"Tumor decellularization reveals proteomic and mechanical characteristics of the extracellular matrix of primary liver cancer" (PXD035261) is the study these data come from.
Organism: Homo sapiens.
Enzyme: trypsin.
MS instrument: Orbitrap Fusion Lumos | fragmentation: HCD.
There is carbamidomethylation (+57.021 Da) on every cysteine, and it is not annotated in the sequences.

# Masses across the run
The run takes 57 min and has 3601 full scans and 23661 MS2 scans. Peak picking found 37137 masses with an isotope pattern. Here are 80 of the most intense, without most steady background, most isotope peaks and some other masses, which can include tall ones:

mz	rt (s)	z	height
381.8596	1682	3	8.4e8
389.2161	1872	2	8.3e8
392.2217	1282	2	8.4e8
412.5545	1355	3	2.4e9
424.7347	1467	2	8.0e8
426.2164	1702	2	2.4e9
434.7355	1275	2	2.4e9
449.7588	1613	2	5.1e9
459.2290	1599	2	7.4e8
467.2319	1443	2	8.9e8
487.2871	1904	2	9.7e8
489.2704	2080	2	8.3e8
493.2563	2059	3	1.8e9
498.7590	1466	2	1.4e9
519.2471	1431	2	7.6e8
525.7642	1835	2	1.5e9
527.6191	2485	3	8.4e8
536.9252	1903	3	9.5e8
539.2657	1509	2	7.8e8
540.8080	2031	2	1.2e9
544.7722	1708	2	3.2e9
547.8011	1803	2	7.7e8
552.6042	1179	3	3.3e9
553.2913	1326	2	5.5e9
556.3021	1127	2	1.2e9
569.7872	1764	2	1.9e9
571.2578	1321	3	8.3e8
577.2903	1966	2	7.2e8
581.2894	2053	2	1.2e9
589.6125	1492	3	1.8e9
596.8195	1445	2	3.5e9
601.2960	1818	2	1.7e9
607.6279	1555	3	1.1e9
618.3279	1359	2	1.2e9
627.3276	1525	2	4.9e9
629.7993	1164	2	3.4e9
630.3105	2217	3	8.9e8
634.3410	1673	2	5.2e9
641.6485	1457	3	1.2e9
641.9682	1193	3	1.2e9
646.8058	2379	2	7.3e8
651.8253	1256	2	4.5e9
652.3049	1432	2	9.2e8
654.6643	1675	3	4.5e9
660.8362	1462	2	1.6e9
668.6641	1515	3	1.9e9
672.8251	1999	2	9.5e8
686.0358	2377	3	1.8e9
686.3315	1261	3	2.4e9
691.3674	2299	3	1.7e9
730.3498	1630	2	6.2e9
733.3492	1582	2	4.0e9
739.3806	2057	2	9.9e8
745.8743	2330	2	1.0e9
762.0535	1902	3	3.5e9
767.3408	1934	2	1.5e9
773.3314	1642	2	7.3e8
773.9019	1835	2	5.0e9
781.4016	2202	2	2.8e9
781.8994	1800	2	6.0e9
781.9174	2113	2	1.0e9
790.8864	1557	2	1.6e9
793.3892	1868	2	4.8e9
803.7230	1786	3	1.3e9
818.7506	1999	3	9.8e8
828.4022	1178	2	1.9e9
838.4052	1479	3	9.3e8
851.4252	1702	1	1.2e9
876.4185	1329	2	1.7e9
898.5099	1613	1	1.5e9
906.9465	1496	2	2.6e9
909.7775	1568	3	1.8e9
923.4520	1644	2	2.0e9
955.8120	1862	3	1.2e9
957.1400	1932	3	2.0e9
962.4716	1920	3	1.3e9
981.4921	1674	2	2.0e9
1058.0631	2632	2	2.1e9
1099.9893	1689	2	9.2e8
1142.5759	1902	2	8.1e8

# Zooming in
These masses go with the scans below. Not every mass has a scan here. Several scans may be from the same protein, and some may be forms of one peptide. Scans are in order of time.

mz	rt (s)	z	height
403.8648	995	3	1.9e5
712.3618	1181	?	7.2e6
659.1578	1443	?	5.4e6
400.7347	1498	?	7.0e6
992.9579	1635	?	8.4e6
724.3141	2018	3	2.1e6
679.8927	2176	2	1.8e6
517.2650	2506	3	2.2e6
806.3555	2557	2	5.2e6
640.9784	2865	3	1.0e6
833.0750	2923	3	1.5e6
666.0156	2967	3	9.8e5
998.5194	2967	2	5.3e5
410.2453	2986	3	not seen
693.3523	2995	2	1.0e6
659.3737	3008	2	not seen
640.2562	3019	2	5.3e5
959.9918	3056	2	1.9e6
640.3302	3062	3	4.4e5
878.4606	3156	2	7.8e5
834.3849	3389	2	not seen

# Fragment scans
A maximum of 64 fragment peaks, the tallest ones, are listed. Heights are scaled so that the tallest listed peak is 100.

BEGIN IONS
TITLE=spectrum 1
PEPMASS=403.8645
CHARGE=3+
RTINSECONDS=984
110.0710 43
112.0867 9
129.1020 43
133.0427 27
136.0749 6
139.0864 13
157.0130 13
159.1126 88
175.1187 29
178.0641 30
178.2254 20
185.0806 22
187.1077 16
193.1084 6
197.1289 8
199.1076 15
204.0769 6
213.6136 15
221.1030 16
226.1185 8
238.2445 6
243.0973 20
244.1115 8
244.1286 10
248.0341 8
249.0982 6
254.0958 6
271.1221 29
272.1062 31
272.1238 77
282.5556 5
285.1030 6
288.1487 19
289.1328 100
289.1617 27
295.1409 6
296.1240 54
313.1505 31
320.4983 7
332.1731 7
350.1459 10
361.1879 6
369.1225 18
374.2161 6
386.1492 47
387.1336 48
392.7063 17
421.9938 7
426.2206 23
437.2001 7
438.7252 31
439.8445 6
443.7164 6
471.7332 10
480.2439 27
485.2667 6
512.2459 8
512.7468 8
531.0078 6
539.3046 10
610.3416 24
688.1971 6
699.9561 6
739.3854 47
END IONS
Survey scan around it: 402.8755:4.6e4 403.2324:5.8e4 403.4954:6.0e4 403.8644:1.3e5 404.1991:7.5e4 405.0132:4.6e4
Matches:
1) SVM[+15.9949]HEALHNR: 99%
Source protein: Immunoglobulin heavy constant gamma 3 (IGHG3, P01860)
Peak assignments: 110.0710 (immonium H) | 112.0867 (immonium R-NH3) | 159.1126 (a2) | 175.1187 (y1) | 187.1077 (b2) | 213.6136 (y3^2+) | 289.1617 (y2) | 361.1879 (y6-H2O^2+) | 426.2206 (y3) | 438.7252 (y7^2+) | 480.2439 (y8-CH4SO^2+) | 512.2459 (y8^2+) | 512.7468 (y8^2+ isotope) | 539.3046 (y4) | 610.3416 (y5) | 739.3854 (y6)

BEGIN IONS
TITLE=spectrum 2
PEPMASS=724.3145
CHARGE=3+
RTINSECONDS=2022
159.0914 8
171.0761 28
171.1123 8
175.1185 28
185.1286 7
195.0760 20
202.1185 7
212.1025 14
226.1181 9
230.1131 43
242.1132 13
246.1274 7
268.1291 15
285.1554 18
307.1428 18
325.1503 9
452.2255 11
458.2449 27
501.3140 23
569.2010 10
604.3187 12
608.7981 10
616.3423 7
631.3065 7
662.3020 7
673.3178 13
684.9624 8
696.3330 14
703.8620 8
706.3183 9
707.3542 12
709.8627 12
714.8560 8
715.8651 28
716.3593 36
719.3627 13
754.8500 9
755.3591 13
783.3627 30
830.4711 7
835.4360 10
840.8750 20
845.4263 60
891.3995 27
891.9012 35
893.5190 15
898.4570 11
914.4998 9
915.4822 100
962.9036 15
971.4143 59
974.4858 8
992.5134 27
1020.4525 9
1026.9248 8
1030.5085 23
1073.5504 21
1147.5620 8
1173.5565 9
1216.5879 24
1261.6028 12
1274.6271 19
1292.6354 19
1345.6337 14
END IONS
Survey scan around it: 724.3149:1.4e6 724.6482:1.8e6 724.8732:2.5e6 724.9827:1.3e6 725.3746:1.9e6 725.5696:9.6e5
Matches:
1) TQCTDGYEWDPVRQQCK: 99%
Source protein: EGF-containing fibulin-like extracellular matrix protein 1 (EFEMP1, Q12805)
Peak assignments: 159.0914 (immonium W) | 202.1185 (a2) | 212.1025 (b2-H2O) | 230.1131 (b2) | 307.1428 (y2) | 458.2449 (y7^2+) | 608.7981 (y9^2+) | 673.3178 (y10^2+) | 719.3627 (y5) | 754.8500 (y11^2+) | 783.3627 (y12^2+) | 840.8750 (y13^2+) | 891.3995 (y14^2+) | 891.9012 (y14^2+ isotope) | 898.4570 (y7-NH3) | 915.4822 (y7) | 962.9036 (y15-NH3^2+) | 971.4143 (y15^2+) | 1026.9248 (y16-NH3^2+) | 1030.5085 (y8) | 1216.5879 (y9) | 1345.6337 (y10)

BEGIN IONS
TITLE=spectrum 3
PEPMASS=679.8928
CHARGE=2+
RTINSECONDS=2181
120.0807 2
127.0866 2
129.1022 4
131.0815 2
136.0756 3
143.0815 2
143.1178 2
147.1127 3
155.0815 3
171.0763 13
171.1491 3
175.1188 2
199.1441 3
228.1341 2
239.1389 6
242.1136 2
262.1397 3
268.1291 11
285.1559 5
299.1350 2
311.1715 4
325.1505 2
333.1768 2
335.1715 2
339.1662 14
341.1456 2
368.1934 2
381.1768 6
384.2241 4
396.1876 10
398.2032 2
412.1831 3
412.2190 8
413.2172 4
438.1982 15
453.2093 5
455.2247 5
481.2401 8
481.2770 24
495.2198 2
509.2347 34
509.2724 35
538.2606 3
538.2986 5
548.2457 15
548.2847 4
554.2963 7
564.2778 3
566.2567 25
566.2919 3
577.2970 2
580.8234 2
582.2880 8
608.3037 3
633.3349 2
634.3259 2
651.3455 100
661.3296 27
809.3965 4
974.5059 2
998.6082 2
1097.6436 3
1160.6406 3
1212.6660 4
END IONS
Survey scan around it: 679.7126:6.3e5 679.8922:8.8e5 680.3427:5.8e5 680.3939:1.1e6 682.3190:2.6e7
Matches:
1) VVLGRPGFSIADK: 45%
2) another sequence or form: 55%
Source protein: Large ribosomal subunit protein uL5 (RPL11, P62913), if the peptide is right
Peak assignments: 120.0807 (immonium F) | 129.1022 (y1-H2O) | 147.1127 (y1) | 171.1491 (a2) | 199.1441 (b2) | 262.1397 (y2) | 333.1768 (y3) | 580.8234 (y11^2+) | 1097.6436 (b11) | 1160.6406 (y11) | 1212.6660 (b12)

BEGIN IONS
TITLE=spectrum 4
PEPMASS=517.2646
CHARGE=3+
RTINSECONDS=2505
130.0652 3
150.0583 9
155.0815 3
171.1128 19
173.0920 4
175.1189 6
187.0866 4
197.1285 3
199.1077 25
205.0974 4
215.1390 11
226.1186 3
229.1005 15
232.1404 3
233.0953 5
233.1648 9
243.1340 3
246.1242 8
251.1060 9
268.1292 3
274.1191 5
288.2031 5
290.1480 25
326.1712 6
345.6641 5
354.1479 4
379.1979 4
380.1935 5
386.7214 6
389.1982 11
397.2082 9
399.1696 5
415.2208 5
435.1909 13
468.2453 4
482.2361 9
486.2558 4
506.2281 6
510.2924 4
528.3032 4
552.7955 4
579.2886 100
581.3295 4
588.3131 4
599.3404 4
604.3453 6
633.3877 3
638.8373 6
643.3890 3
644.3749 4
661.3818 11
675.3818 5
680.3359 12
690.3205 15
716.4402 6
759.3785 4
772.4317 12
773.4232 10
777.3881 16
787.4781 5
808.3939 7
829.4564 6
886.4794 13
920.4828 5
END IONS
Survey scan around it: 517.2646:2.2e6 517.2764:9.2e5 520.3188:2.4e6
Matches:
1) SWTAADMAAQITKR: 90%
Source protein: HLA class I histocompatibility antigen, A alpha chain (HLA-A, P04439) (or a close relative)
Peak assignments: 175.1189 (y1) | 246.1242 (a2) | 274.1191 (b2) | 552.7955 (y10^2+) | 588.3131 (y11^2+) | 638.8373 (y12^2+) | 716.4402 (y6) | 787.4781 (y7)

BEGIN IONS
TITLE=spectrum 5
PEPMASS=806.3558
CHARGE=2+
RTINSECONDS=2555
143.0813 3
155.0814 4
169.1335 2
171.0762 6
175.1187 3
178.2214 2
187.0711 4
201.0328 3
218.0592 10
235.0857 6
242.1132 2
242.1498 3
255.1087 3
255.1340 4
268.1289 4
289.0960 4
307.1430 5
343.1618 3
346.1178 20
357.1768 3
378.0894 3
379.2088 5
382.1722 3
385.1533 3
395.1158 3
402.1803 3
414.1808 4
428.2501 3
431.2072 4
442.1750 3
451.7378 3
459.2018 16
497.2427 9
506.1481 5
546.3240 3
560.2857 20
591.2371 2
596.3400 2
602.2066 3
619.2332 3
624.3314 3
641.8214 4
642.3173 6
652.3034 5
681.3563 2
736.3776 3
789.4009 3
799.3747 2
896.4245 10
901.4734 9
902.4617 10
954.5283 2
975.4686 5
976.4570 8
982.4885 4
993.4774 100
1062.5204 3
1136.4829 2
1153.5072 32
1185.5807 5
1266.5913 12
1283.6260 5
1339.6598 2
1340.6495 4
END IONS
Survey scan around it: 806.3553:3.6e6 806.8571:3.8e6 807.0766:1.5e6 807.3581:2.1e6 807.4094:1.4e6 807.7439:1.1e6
Matches:
1) GCQLCPPFGSEGFR: 99%
Source protein: Latent-transforming growth factor beta-binding protein 4 (LTBP4, Q8N2S1)
Peak assignments: 175.1187 (y1) | 187.0711 (int EG) | 218.0592 (b2) | 242.1498 (int QL) | 289.0960 (int CQ) | 346.1178 (b3) | 379.2088 (y3) | 402.1803 (int CQL) | 431.2072 (a4) | 442.1750 (b4-NH3) | 459.2018 (b4) | 497.2427 (y9^2+) | 591.2371 (a5) | 602.2066 (b5-NH3) | 619.2332 (b5) | 652.3034 (y6) | 799.3747 (y7) | 896.4245 (y8) | 975.4686 (y9-H2O) | 976.4570 (y9-NH3) | 993.4774 (y9) | 1136.4829 (y10-NH3) | 1153.5072 (y10) | 1266.5913 (y11)

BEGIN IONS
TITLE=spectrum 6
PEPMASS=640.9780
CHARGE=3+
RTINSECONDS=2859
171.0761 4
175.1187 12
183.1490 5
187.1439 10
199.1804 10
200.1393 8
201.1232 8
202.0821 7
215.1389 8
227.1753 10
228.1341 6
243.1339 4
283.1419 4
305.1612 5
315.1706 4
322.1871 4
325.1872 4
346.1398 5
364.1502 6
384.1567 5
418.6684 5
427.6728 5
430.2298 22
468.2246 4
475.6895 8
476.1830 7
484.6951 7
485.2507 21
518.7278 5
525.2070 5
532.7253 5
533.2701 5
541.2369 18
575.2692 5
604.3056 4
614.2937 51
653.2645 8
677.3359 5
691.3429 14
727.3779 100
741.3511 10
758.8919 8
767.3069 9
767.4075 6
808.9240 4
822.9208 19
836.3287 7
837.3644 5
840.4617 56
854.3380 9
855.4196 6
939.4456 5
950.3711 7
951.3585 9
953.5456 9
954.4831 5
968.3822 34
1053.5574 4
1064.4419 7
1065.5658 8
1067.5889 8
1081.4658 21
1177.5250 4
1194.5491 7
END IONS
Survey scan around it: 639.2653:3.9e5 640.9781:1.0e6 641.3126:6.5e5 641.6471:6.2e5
Matches:
1) NSAHDQNSNLLIEYFR: 99%
Source protein: Protein-glutamine gamma-glutamyltransferase 2 (TGM2, P21980)
Peak assignments: 175.1187 (y1) | 199.1804 (int LL-CO) | 200.1393 (int NL-CO) | 202.0821 (b2) | 215.1389 (int IE-CO) | 227.1753 (int LL) | 228.1341 (int NL) | 243.1339 (int IE) | 305.1612 (y2-NH3) | 322.1871 (y2) | 384.1567 (b7^2+) | 418.6684 (b8-H2O^2+) | 427.6728 (b8^2+) | 468.2246 (y3-NH3) | 475.6895 (b9-H2O^2+) | 476.1830 (b9-NH3^2+) | 484.6951 (b9^2+) | 485.2507 (y3) | 525.2070 (b5) | 532.7253 (b10-NH3^2+) | 541.2369 (b10^2+) | 614.2937 (y4) | 653.2645 (b6) | 727.3779 (y5) | 767.3069 (b7) | 836.3287 (b8-H2O) | 840.4617 (y6) | 854.3380 (b8) | 950.3711 (b9-H2O) | 951.3585 (b9-NH3) | 953.5456 (y7) | 968.3822 (b9) | 1064.4419 (b10-NH3) | 1067.5889 (y8) | 1081.4658 (b10) | 1177.5250 (b11-NH3) | 1194.5491 (b11)

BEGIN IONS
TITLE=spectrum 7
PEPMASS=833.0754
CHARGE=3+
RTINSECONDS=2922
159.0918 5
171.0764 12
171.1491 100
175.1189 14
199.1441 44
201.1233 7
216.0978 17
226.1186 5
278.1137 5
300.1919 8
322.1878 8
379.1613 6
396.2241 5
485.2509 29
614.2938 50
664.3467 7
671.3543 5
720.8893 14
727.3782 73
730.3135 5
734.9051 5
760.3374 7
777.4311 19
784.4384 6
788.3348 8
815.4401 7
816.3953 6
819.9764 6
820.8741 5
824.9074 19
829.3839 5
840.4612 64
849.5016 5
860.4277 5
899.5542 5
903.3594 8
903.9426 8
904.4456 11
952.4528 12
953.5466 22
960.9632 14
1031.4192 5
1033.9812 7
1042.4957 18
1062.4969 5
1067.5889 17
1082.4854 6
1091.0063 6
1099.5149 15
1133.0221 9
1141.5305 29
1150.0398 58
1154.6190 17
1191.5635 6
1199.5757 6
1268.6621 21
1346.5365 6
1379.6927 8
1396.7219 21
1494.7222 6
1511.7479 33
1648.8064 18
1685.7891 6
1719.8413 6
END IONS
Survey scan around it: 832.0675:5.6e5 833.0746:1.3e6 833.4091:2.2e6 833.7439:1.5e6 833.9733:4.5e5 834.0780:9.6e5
Relative to scan 6, the neutral mass is about 576.29 Da heavier. Recurring here: that scan's y1, y2, y3, y4, y5, y6, y7 and y8. Moved by the same mass, divided by the ion's charge: scan 6's b10^2+ to 829.3839 (b15^2+ here).
Matches:
1) VVTNYNSAHDQNSNLLIEYFR: 99%
Source protein: Protein-glutamine gamma-glutamyltransferase 2 (TGM2, P21980)
Peak assignments: 171.1491 (a2) | 175.1189 (y1) | 199.1441 (b2) | 201.1233 (int VT) | 216.0978 (int TN) | 278.1137 (int NY) | 300.1919 (b3) | 322.1878 (y2) | 379.1613 (int TNY) | 396.2241 (b4-H2O) | 485.2509 (y3) | 614.2938 (y4) | 727.3782 (y5) | 816.3953 (y13-NH3^2+) | 820.8741 (b15-NH3^2+) | 824.9074 (y13^2+) | 829.3839 (b15^2+) | 840.4612 (y6) | 860.4277 (y14^2+) | 903.9426 (y15^2+) | 904.4456 (y15^2+ isotope) | 952.4528 (y16-NH3^2+) | 953.5466 (y7) | 960.9632 (y16^2+) | 1033.9812 (y17-NH3^2+) | 1042.4957 (y17^2+) | 1067.5889 (y8) | 1091.0063 (y18-NH3^2+) | 1099.5149 (y18^2+) | 1141.5305 (y19-NH3^2+) | 1150.0398 (y19^2+) | 1154.6190 (y9) | 1199.5757 (y20^2+) | 1268.6621 (y10) | 1379.6927 (y11-NH3) | 1396.7219 (y11) | 1494.7222 (y12-NH3) | 1511.7479 (y12) | 1648.8064 (y13) | 1719.8413 (y14)

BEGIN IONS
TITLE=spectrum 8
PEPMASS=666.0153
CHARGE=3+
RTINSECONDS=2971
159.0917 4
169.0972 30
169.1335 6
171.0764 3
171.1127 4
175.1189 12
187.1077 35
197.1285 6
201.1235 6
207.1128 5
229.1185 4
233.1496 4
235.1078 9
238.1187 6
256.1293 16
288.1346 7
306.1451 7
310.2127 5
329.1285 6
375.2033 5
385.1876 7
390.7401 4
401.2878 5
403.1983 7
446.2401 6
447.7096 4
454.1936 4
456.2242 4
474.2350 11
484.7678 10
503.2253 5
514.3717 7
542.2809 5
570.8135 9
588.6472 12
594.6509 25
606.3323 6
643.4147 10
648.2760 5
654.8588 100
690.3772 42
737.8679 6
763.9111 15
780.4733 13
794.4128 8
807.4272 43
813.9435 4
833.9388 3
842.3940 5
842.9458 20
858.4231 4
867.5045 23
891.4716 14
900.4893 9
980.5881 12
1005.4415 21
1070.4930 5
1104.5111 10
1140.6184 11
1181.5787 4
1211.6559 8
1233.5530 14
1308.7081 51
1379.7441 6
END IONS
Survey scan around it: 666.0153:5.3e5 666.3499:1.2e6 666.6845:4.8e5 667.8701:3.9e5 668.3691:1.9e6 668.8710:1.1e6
Matches:
1) DVPASFAPACLSHEIIIR: 99%
Source protein: Palmitoleoyl-protein carboxylesterase NOTUM (NOTUM, Q6P988)
Peak assignments: 169.0972 (int PA) | 169.1335 (int VP-CO) | 175.1189 (y1) | 187.1077 (a2) | 197.1285 (int VP) | 201.1235 (int LS) | 207.1128 (int SF-CO) | 235.1078 (int SF) | 238.1187 (int PAS-H2O) | 256.1293 (int PAS) | 288.1346 (int ASF-H2O) | 306.1451 (int ASF) | 329.1285 (int PAC) | 390.7401 (y6^2+) | 401.2878 (y3) | 403.1983 (int PASF) | 474.2350 (int PASFA) | 514.3717 (y4) | 570.8135 (y9^2+) | 594.6509 (y16^3+) | 606.3323 (y10^2+) | 643.4147 (y5) | 654.8588 (y11^2+) | 690.3772 (y12^2+) | 763.9111 (y13^2+) | 780.4733 (y6) | 807.4272 (y14^2+) | 833.9388 (y15-H2O^2+) | 842.9458 (y15^2+) | 867.5045 (y7) | 891.4716 (y16^2+) | 980.5881 (y8) | 1140.6184 (y9) | 1211.6559 (y10) | 1308.7081 (y11) | 1379.7441 (y12)

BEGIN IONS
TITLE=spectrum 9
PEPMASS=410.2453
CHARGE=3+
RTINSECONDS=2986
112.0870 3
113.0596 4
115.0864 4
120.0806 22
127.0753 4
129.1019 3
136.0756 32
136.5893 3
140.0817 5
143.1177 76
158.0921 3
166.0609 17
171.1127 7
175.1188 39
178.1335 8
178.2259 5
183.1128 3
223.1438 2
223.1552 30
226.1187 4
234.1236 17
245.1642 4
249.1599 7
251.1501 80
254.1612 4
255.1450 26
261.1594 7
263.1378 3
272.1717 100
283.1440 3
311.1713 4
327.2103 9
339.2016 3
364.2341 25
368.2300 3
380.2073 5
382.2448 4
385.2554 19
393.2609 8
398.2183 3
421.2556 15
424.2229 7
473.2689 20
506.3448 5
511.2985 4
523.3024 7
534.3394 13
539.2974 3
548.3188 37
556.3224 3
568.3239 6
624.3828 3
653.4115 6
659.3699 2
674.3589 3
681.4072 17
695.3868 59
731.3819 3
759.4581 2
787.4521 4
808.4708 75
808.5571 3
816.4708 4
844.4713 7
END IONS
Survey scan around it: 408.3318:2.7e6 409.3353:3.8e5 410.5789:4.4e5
Matches:
1) GLLHIFYIPR: 99%
Source protein: Lymphocyte antigen 96 (LY96, Q9Y6Y9)
Peak assignments: 112.0870 (immonium R-NH3) | 120.0806 (immonium F) | 136.0756 (immonium Y) | 136.5893 (y2^2+) | 143.1177 (a2) | 158.0921 (y1-NH3) | 171.1127 (b2) | 175.1188 (y1) | 223.1552 (int LH-CO) | 251.1501 (int LH) | 254.1612 (y2-H2O) | 255.1450 (y2-NH3) | 261.1594 (int IF) | 272.1717 (y2) | 364.2341 (int LLH) | 368.2300 (y3-NH3) | 385.2554 (y3) | 393.2609 (a4) | 398.2183 (int HIF) | 421.2556 (b4) | 424.2229 (int IFY) | 473.2689 (y7^2+) | 506.3448 (a5) | 511.2985 (int LHIF) | 534.3394 (b5) | 548.3188 (y4) | 653.4115 (a6) | 681.4072 (b6) | 695.3868 (y5) | 808.4708 (y6) | 816.4708 (a7) | 844.4713 (b7)

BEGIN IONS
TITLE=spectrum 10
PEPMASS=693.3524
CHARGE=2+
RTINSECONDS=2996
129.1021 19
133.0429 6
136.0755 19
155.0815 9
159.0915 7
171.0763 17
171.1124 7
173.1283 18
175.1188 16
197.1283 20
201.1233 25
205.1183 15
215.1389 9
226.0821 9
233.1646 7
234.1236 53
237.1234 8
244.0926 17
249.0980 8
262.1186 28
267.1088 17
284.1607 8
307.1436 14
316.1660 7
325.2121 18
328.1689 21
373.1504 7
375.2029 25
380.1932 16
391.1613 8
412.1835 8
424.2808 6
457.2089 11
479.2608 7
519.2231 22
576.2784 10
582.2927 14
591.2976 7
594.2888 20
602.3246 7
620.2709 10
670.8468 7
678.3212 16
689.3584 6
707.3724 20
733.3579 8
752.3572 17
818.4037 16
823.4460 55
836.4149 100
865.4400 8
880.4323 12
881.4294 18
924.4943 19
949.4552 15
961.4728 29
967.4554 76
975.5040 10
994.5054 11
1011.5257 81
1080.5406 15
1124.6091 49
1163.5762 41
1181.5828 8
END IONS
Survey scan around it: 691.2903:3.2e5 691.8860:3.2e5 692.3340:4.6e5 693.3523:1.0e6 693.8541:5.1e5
Matches:
1) EHIVDLEMLTVS: 99%
Source protein: EGF-containing fibulin-like extracellular matrix protein 1 (EFEMP1, Q12805)
Peak assignments: 205.1183 (y2) | 249.0980 (b2-H2O) | 267.1088 (b2) | 380.1932 (b3) | 479.2608 (b4) | 576.2784 (b5-H2O) | 582.2927 (b10-H2O^2+) | 591.2976 (b10^2+) | 594.2888 (b5) | 689.3584 (b6-H2O) | 707.3724 (b6) | 818.4037 (b7-H2O) | 836.4149 (b7) | 967.4554 (b8) | 1080.5406 (b9) | 1163.5762 (b10-H2O) | 1181.5828 (b10)

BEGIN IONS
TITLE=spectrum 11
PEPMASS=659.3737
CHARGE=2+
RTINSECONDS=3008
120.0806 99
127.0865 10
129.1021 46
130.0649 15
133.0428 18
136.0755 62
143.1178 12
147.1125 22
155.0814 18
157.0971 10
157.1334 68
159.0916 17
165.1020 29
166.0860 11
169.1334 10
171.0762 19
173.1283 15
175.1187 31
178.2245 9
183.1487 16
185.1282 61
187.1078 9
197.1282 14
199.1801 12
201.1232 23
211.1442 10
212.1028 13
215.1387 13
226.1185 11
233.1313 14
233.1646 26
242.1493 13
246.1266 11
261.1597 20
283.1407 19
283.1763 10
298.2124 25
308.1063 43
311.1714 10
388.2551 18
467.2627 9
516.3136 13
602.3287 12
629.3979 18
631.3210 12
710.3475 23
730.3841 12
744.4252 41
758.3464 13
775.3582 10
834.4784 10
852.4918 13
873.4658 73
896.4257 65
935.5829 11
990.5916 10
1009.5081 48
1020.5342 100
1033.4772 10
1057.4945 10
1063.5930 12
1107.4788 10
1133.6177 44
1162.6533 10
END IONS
Matches:
1) AIIFEDLQAAVK: 99%
Source protein: Uncharacterized protein C20orf204 (C20orf204, A0A1B0GTL2)
Peak assignments: 120.0806 (immonium F) | 129.1021 (y1-H2O) | 147.1125 (y1) | 157.1334 (a2) | 185.1282 (b2) | 242.1493 (int AAV) | 298.2124 (b3) | 388.2551 (y4) | 516.3136 (y5) | 629.3979 (y6) | 744.4252 (y7) | 873.4658 (y8) | 1020.5342 (y9) | 1133.6177 (y10)

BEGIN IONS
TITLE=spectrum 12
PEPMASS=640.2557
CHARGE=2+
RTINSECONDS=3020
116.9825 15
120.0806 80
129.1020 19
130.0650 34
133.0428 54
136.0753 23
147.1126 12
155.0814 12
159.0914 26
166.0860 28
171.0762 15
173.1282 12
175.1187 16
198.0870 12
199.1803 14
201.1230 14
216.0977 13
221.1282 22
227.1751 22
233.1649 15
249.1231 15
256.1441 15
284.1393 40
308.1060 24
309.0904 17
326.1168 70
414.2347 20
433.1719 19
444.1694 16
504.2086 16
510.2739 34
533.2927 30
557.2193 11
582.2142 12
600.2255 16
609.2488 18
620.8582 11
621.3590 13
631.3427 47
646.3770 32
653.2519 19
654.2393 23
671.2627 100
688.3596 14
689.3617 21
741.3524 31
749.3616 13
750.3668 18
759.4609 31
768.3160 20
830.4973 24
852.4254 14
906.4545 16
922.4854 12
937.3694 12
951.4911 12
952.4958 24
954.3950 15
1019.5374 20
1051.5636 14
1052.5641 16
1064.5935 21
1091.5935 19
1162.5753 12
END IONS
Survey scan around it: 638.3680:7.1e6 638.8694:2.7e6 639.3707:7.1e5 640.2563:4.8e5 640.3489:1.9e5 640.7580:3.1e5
Matches:
1) NPDGSEAPWCF: 99%
Source protein: Hepatocyte growth factor-like protein (MST1, P26927)
Peak assignments: 120.0806 (immonium F) | 133.0428 (immonium C(cam)) | 159.0914 (immonium W) | 166.0860 (y1) | 308.1060 (y2-H2O) | 326.1168 (y2) | 444.1694 (int PWC) | 557.2193 (int PDGSEA) | 582.2142 (b6-H2O) | 600.2255 (b6) | 609.2488 (y4) | 653.2519 (b7-H2O) | 654.2393 (b7-NH3) | 671.2627 (b7) | 768.3160 (b8) | 937.3694 (b9-NH3) | 954.3950 (b9)

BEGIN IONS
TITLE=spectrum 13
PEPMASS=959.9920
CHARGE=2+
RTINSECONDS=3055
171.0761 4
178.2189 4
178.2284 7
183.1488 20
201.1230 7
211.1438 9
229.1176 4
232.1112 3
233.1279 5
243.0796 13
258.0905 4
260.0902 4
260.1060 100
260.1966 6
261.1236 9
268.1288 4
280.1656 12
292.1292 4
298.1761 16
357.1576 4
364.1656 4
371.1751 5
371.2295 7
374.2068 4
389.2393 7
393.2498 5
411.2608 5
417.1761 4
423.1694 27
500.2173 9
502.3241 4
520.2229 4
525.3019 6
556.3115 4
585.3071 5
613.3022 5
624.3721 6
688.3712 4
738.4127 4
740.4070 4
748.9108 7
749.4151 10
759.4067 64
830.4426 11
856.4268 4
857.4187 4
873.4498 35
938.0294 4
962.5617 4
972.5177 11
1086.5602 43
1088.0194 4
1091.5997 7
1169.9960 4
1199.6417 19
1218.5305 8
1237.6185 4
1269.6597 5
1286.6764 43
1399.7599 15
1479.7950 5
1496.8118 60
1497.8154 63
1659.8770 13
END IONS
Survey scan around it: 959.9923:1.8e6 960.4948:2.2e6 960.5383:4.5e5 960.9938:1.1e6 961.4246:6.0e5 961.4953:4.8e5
Matches:
1) MQYPISINVNPCIELK: 99%
Source protein: Lymphocyte antigen 96 (LY96, Q9Y6Y9)
Peak assignments: 183.1488 (int PI-CO) | 201.1230 (int IS) | 211.1438 (int PI) | 232.1112 (a2) | 233.1279 (int YP-CO) | 243.0796 (b2-NH3) | 258.0905 (int PC) | 260.1060 (b2) | 260.1966 (y2) | 261.1236 (int YP) | 280.1656 (int PIS-H2O) | 292.1292 (int QY) | 298.1761 (int PIS) | 371.1751 (int PCI) | 371.2295 (y3-H2O) | 374.2068 (int YPI) | 389.2393 (y3) | 411.2608 (int PISI) | 423.1694 (b3) | 500.2173 (int PCIE) | 502.3241 (y4) | 520.2229 (b4) | 525.3019 (int PISIN) | 613.3022 (int PCIEL) | 624.3721 (int PISINV) | 748.9108 (y13^2+) | 749.4151 (y13^2+ isotope) | 759.4067 (y6) | 830.4426 (y14^2+) | 856.4268 (y7-NH3) | 873.4498 (y7) | 972.5177 (y8) | 1086.5602 (y9) | 1199.6417 (y10) | 1269.6597 (y11-NH3) | 1286.6764 (y11) | 1399.7599 (y12) | 1479.7950 (y13-NH3) | 1496.8118 (y13) | 1497.8154 (y13 isotope) | 1659.8770 (y14)

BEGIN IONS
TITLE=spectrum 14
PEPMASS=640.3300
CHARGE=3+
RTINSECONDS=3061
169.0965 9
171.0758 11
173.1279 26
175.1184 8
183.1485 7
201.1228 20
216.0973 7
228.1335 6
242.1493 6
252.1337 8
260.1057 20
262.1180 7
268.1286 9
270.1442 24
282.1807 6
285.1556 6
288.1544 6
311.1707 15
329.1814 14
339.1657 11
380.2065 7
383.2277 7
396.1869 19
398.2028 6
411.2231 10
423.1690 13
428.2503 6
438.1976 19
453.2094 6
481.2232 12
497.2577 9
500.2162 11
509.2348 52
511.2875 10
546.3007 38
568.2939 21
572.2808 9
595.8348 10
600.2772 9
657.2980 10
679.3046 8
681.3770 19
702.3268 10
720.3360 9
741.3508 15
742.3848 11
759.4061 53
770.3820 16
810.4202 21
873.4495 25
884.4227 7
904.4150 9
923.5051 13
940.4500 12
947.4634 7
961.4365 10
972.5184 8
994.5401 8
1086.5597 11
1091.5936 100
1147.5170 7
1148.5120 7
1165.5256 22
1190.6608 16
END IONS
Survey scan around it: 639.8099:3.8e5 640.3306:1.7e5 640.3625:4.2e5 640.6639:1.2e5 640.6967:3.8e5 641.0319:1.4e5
The same neutral mass as scan 13, at another charge and at about the same time. Shared peaks include that scan's b2, b3, y6, y7, y8 and y9.
Matches:
1) MQYPISINVNPCIELK: 90%
Source protein: Lymphocyte antigen 96 (LY96, Q9Y6Y9)
Peak assignments: 260.1057 (b2) | 380.2065 (y6^2+) | 423.1690 (b3) | 702.3268 (b6-H2O) | 720.3360 (b6) | 742.3848 (y6-NH3) | 759.4061 (y6) | 873.4495 (y7) | 947.4634 (b8) | 972.5184 (y8) | 1086.5597 (y9)

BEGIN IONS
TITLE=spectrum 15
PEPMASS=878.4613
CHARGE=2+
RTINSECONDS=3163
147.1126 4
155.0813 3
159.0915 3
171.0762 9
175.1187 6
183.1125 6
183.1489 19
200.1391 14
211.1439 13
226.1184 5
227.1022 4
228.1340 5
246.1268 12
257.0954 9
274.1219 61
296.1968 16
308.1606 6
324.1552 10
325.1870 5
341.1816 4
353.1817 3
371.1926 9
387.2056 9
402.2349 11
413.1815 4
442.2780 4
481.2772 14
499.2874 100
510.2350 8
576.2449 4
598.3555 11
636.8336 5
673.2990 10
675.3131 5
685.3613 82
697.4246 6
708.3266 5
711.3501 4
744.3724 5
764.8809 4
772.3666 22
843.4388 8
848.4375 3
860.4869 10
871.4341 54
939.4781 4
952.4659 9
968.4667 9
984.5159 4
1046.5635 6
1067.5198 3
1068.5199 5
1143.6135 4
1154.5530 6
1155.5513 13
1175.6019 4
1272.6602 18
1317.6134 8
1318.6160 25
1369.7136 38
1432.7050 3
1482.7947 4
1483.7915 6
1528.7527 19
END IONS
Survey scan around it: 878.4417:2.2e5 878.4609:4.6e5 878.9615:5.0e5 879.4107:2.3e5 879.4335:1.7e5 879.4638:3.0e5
Matches:
1) ICLPPEWYVVPPGTK: 99%
Source protein: Hepatocyte growth factor-like protein (MST1, P26927) (or a close relative)
Peak assignments: 147.1126 (y1) | 155.0813 (int PG) | 159.0915 (immonium W) | 183.1489 (int LP-CO) | 211.1439 (int LP) | 227.1022 (int PE) | 246.1268 (a2) | 274.1219 (b2) | 296.1968 (int VVP) | 324.1552 (int PPE) | 353.1817 (int PPGT) | 387.2056 (b3) | 402.2349 (y4) | 413.1815 (int PEW) | 481.2772 (y5-H2O) | 499.2874 (y5) | 510.2350 (int PPEW) | 576.2449 (int PEWY) | 598.3555 (y6) | 636.8336 (y11^2+) | 673.2990 (int PPEWY) | 675.3131 (int PEWYV) | 685.3613 (y12^2+) | 697.4246 (y7) | 772.3666 (int PPEWYV) | 860.4869 (y8) | 1046.5635 (y9) | 1175.6019 (y10) | 1272.6602 (y11) | 1369.7136 (y12) | 1482.7947 (y13) | 1483.7915 (y13 isotope)

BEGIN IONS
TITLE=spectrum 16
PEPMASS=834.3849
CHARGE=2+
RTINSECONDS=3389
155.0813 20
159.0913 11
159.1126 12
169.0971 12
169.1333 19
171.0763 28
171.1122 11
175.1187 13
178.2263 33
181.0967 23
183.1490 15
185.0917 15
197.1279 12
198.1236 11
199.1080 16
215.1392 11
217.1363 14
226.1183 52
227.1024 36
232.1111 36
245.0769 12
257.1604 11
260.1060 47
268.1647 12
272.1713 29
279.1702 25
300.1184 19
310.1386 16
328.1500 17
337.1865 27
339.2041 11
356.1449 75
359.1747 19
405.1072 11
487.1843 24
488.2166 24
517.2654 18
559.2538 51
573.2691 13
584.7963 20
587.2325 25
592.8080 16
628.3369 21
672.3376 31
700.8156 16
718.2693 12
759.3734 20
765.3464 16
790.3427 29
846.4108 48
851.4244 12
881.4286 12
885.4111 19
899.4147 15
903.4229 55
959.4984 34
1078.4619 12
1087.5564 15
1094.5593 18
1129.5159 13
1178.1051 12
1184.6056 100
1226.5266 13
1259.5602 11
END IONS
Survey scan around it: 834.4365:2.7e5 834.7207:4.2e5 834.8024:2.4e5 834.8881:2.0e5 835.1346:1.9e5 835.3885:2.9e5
Matches:
1) CVVEAISGSPEEMLF: 99%
Source protein: Lymphocyte antigen 96 (LY96, Q9Y6Y9)
Peak assignments: 232.1111 (a2) | 260.1060 (b2) | 279.1702 (y2) | 356.1449 (int PEE) | 359.1747 (b3) | 487.1843 (int PEEM) | 488.2166 (b4) | 559.2538 (b5) | 672.3376 (b6) | 759.3734 (b7) | 765.3464 (y6) | 885.4111 (b9-H2O) | 903.4229 (b9) | 1129.5159 (b11)

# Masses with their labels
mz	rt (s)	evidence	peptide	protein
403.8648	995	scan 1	SVM[+15.9949]HEALHNR	IGHG3
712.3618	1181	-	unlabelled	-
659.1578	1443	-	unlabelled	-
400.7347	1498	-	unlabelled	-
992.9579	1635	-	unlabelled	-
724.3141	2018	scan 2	TQCTDGYEWDPVRQQCK	EFEMP1
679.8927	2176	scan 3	VVLGRPGFSIADK (only a guess)	RPL11, if the peptide is right
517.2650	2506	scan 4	SWTAADMAAQITKR	HLA-A (or a close relative)
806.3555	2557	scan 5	GCQLCPPFGSEGFR	LTBP4
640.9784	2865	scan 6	NSAHDQNSNLLIEYFR	TGM2
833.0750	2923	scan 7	VVTNYNSAHDQNSNLLIEYFR	TGM2
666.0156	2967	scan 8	DVPASFAPACLSHEIIIR	NOTUM
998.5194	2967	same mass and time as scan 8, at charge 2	DVPASFAPACLSHEIIIR	NOTUM
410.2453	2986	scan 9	GLLHIFYIPR	LY96
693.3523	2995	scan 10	EHIVDLEMLTVS	EFEMP1
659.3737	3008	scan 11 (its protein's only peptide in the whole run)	AIIFEDLQAAVK	C20orf204 (rests on one peptide)
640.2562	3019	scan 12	NPDGSEAPWCF	MST1
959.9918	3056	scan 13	MQYPISINVNPCIELK	LY96
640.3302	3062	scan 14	MQYPISINVNPCIELK	LY96
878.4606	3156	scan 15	ICLPPEWYVVPPGTK	MST1 (or a close relative)
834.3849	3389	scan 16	CVVEAISGSPEEMLF	LY96

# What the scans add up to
- Scans 2 and 10: 2 peptides of EGF-containing fibulin-like extracellular matrix protein 1 (EFEMP1, Q12805). These scans cover residues 27-43 and 460-471 of its 493 residues.
- Scans 6 and 7: 2 peptides of Protein-glutamine gamma-glutamyltransferase 2 (TGM2, P21980). These scans cover residues 297-317 of its 687 residues.
- Scans 9, 13, 14 and 16: 3 peptides of Lymphocyte antigen 96 (LY96, Q9Y6Y9). These scans cover residues 40-55, 59-68 and 133-147 of its 160 residues.
- Scans 12 and 15: 2 peptides of Hepatocyte growth factor-like protein (MST1, P26927). These scans cover residues 334-344 and 587-601 of its 711 residues. 1 of the peptides could also come from a close relative.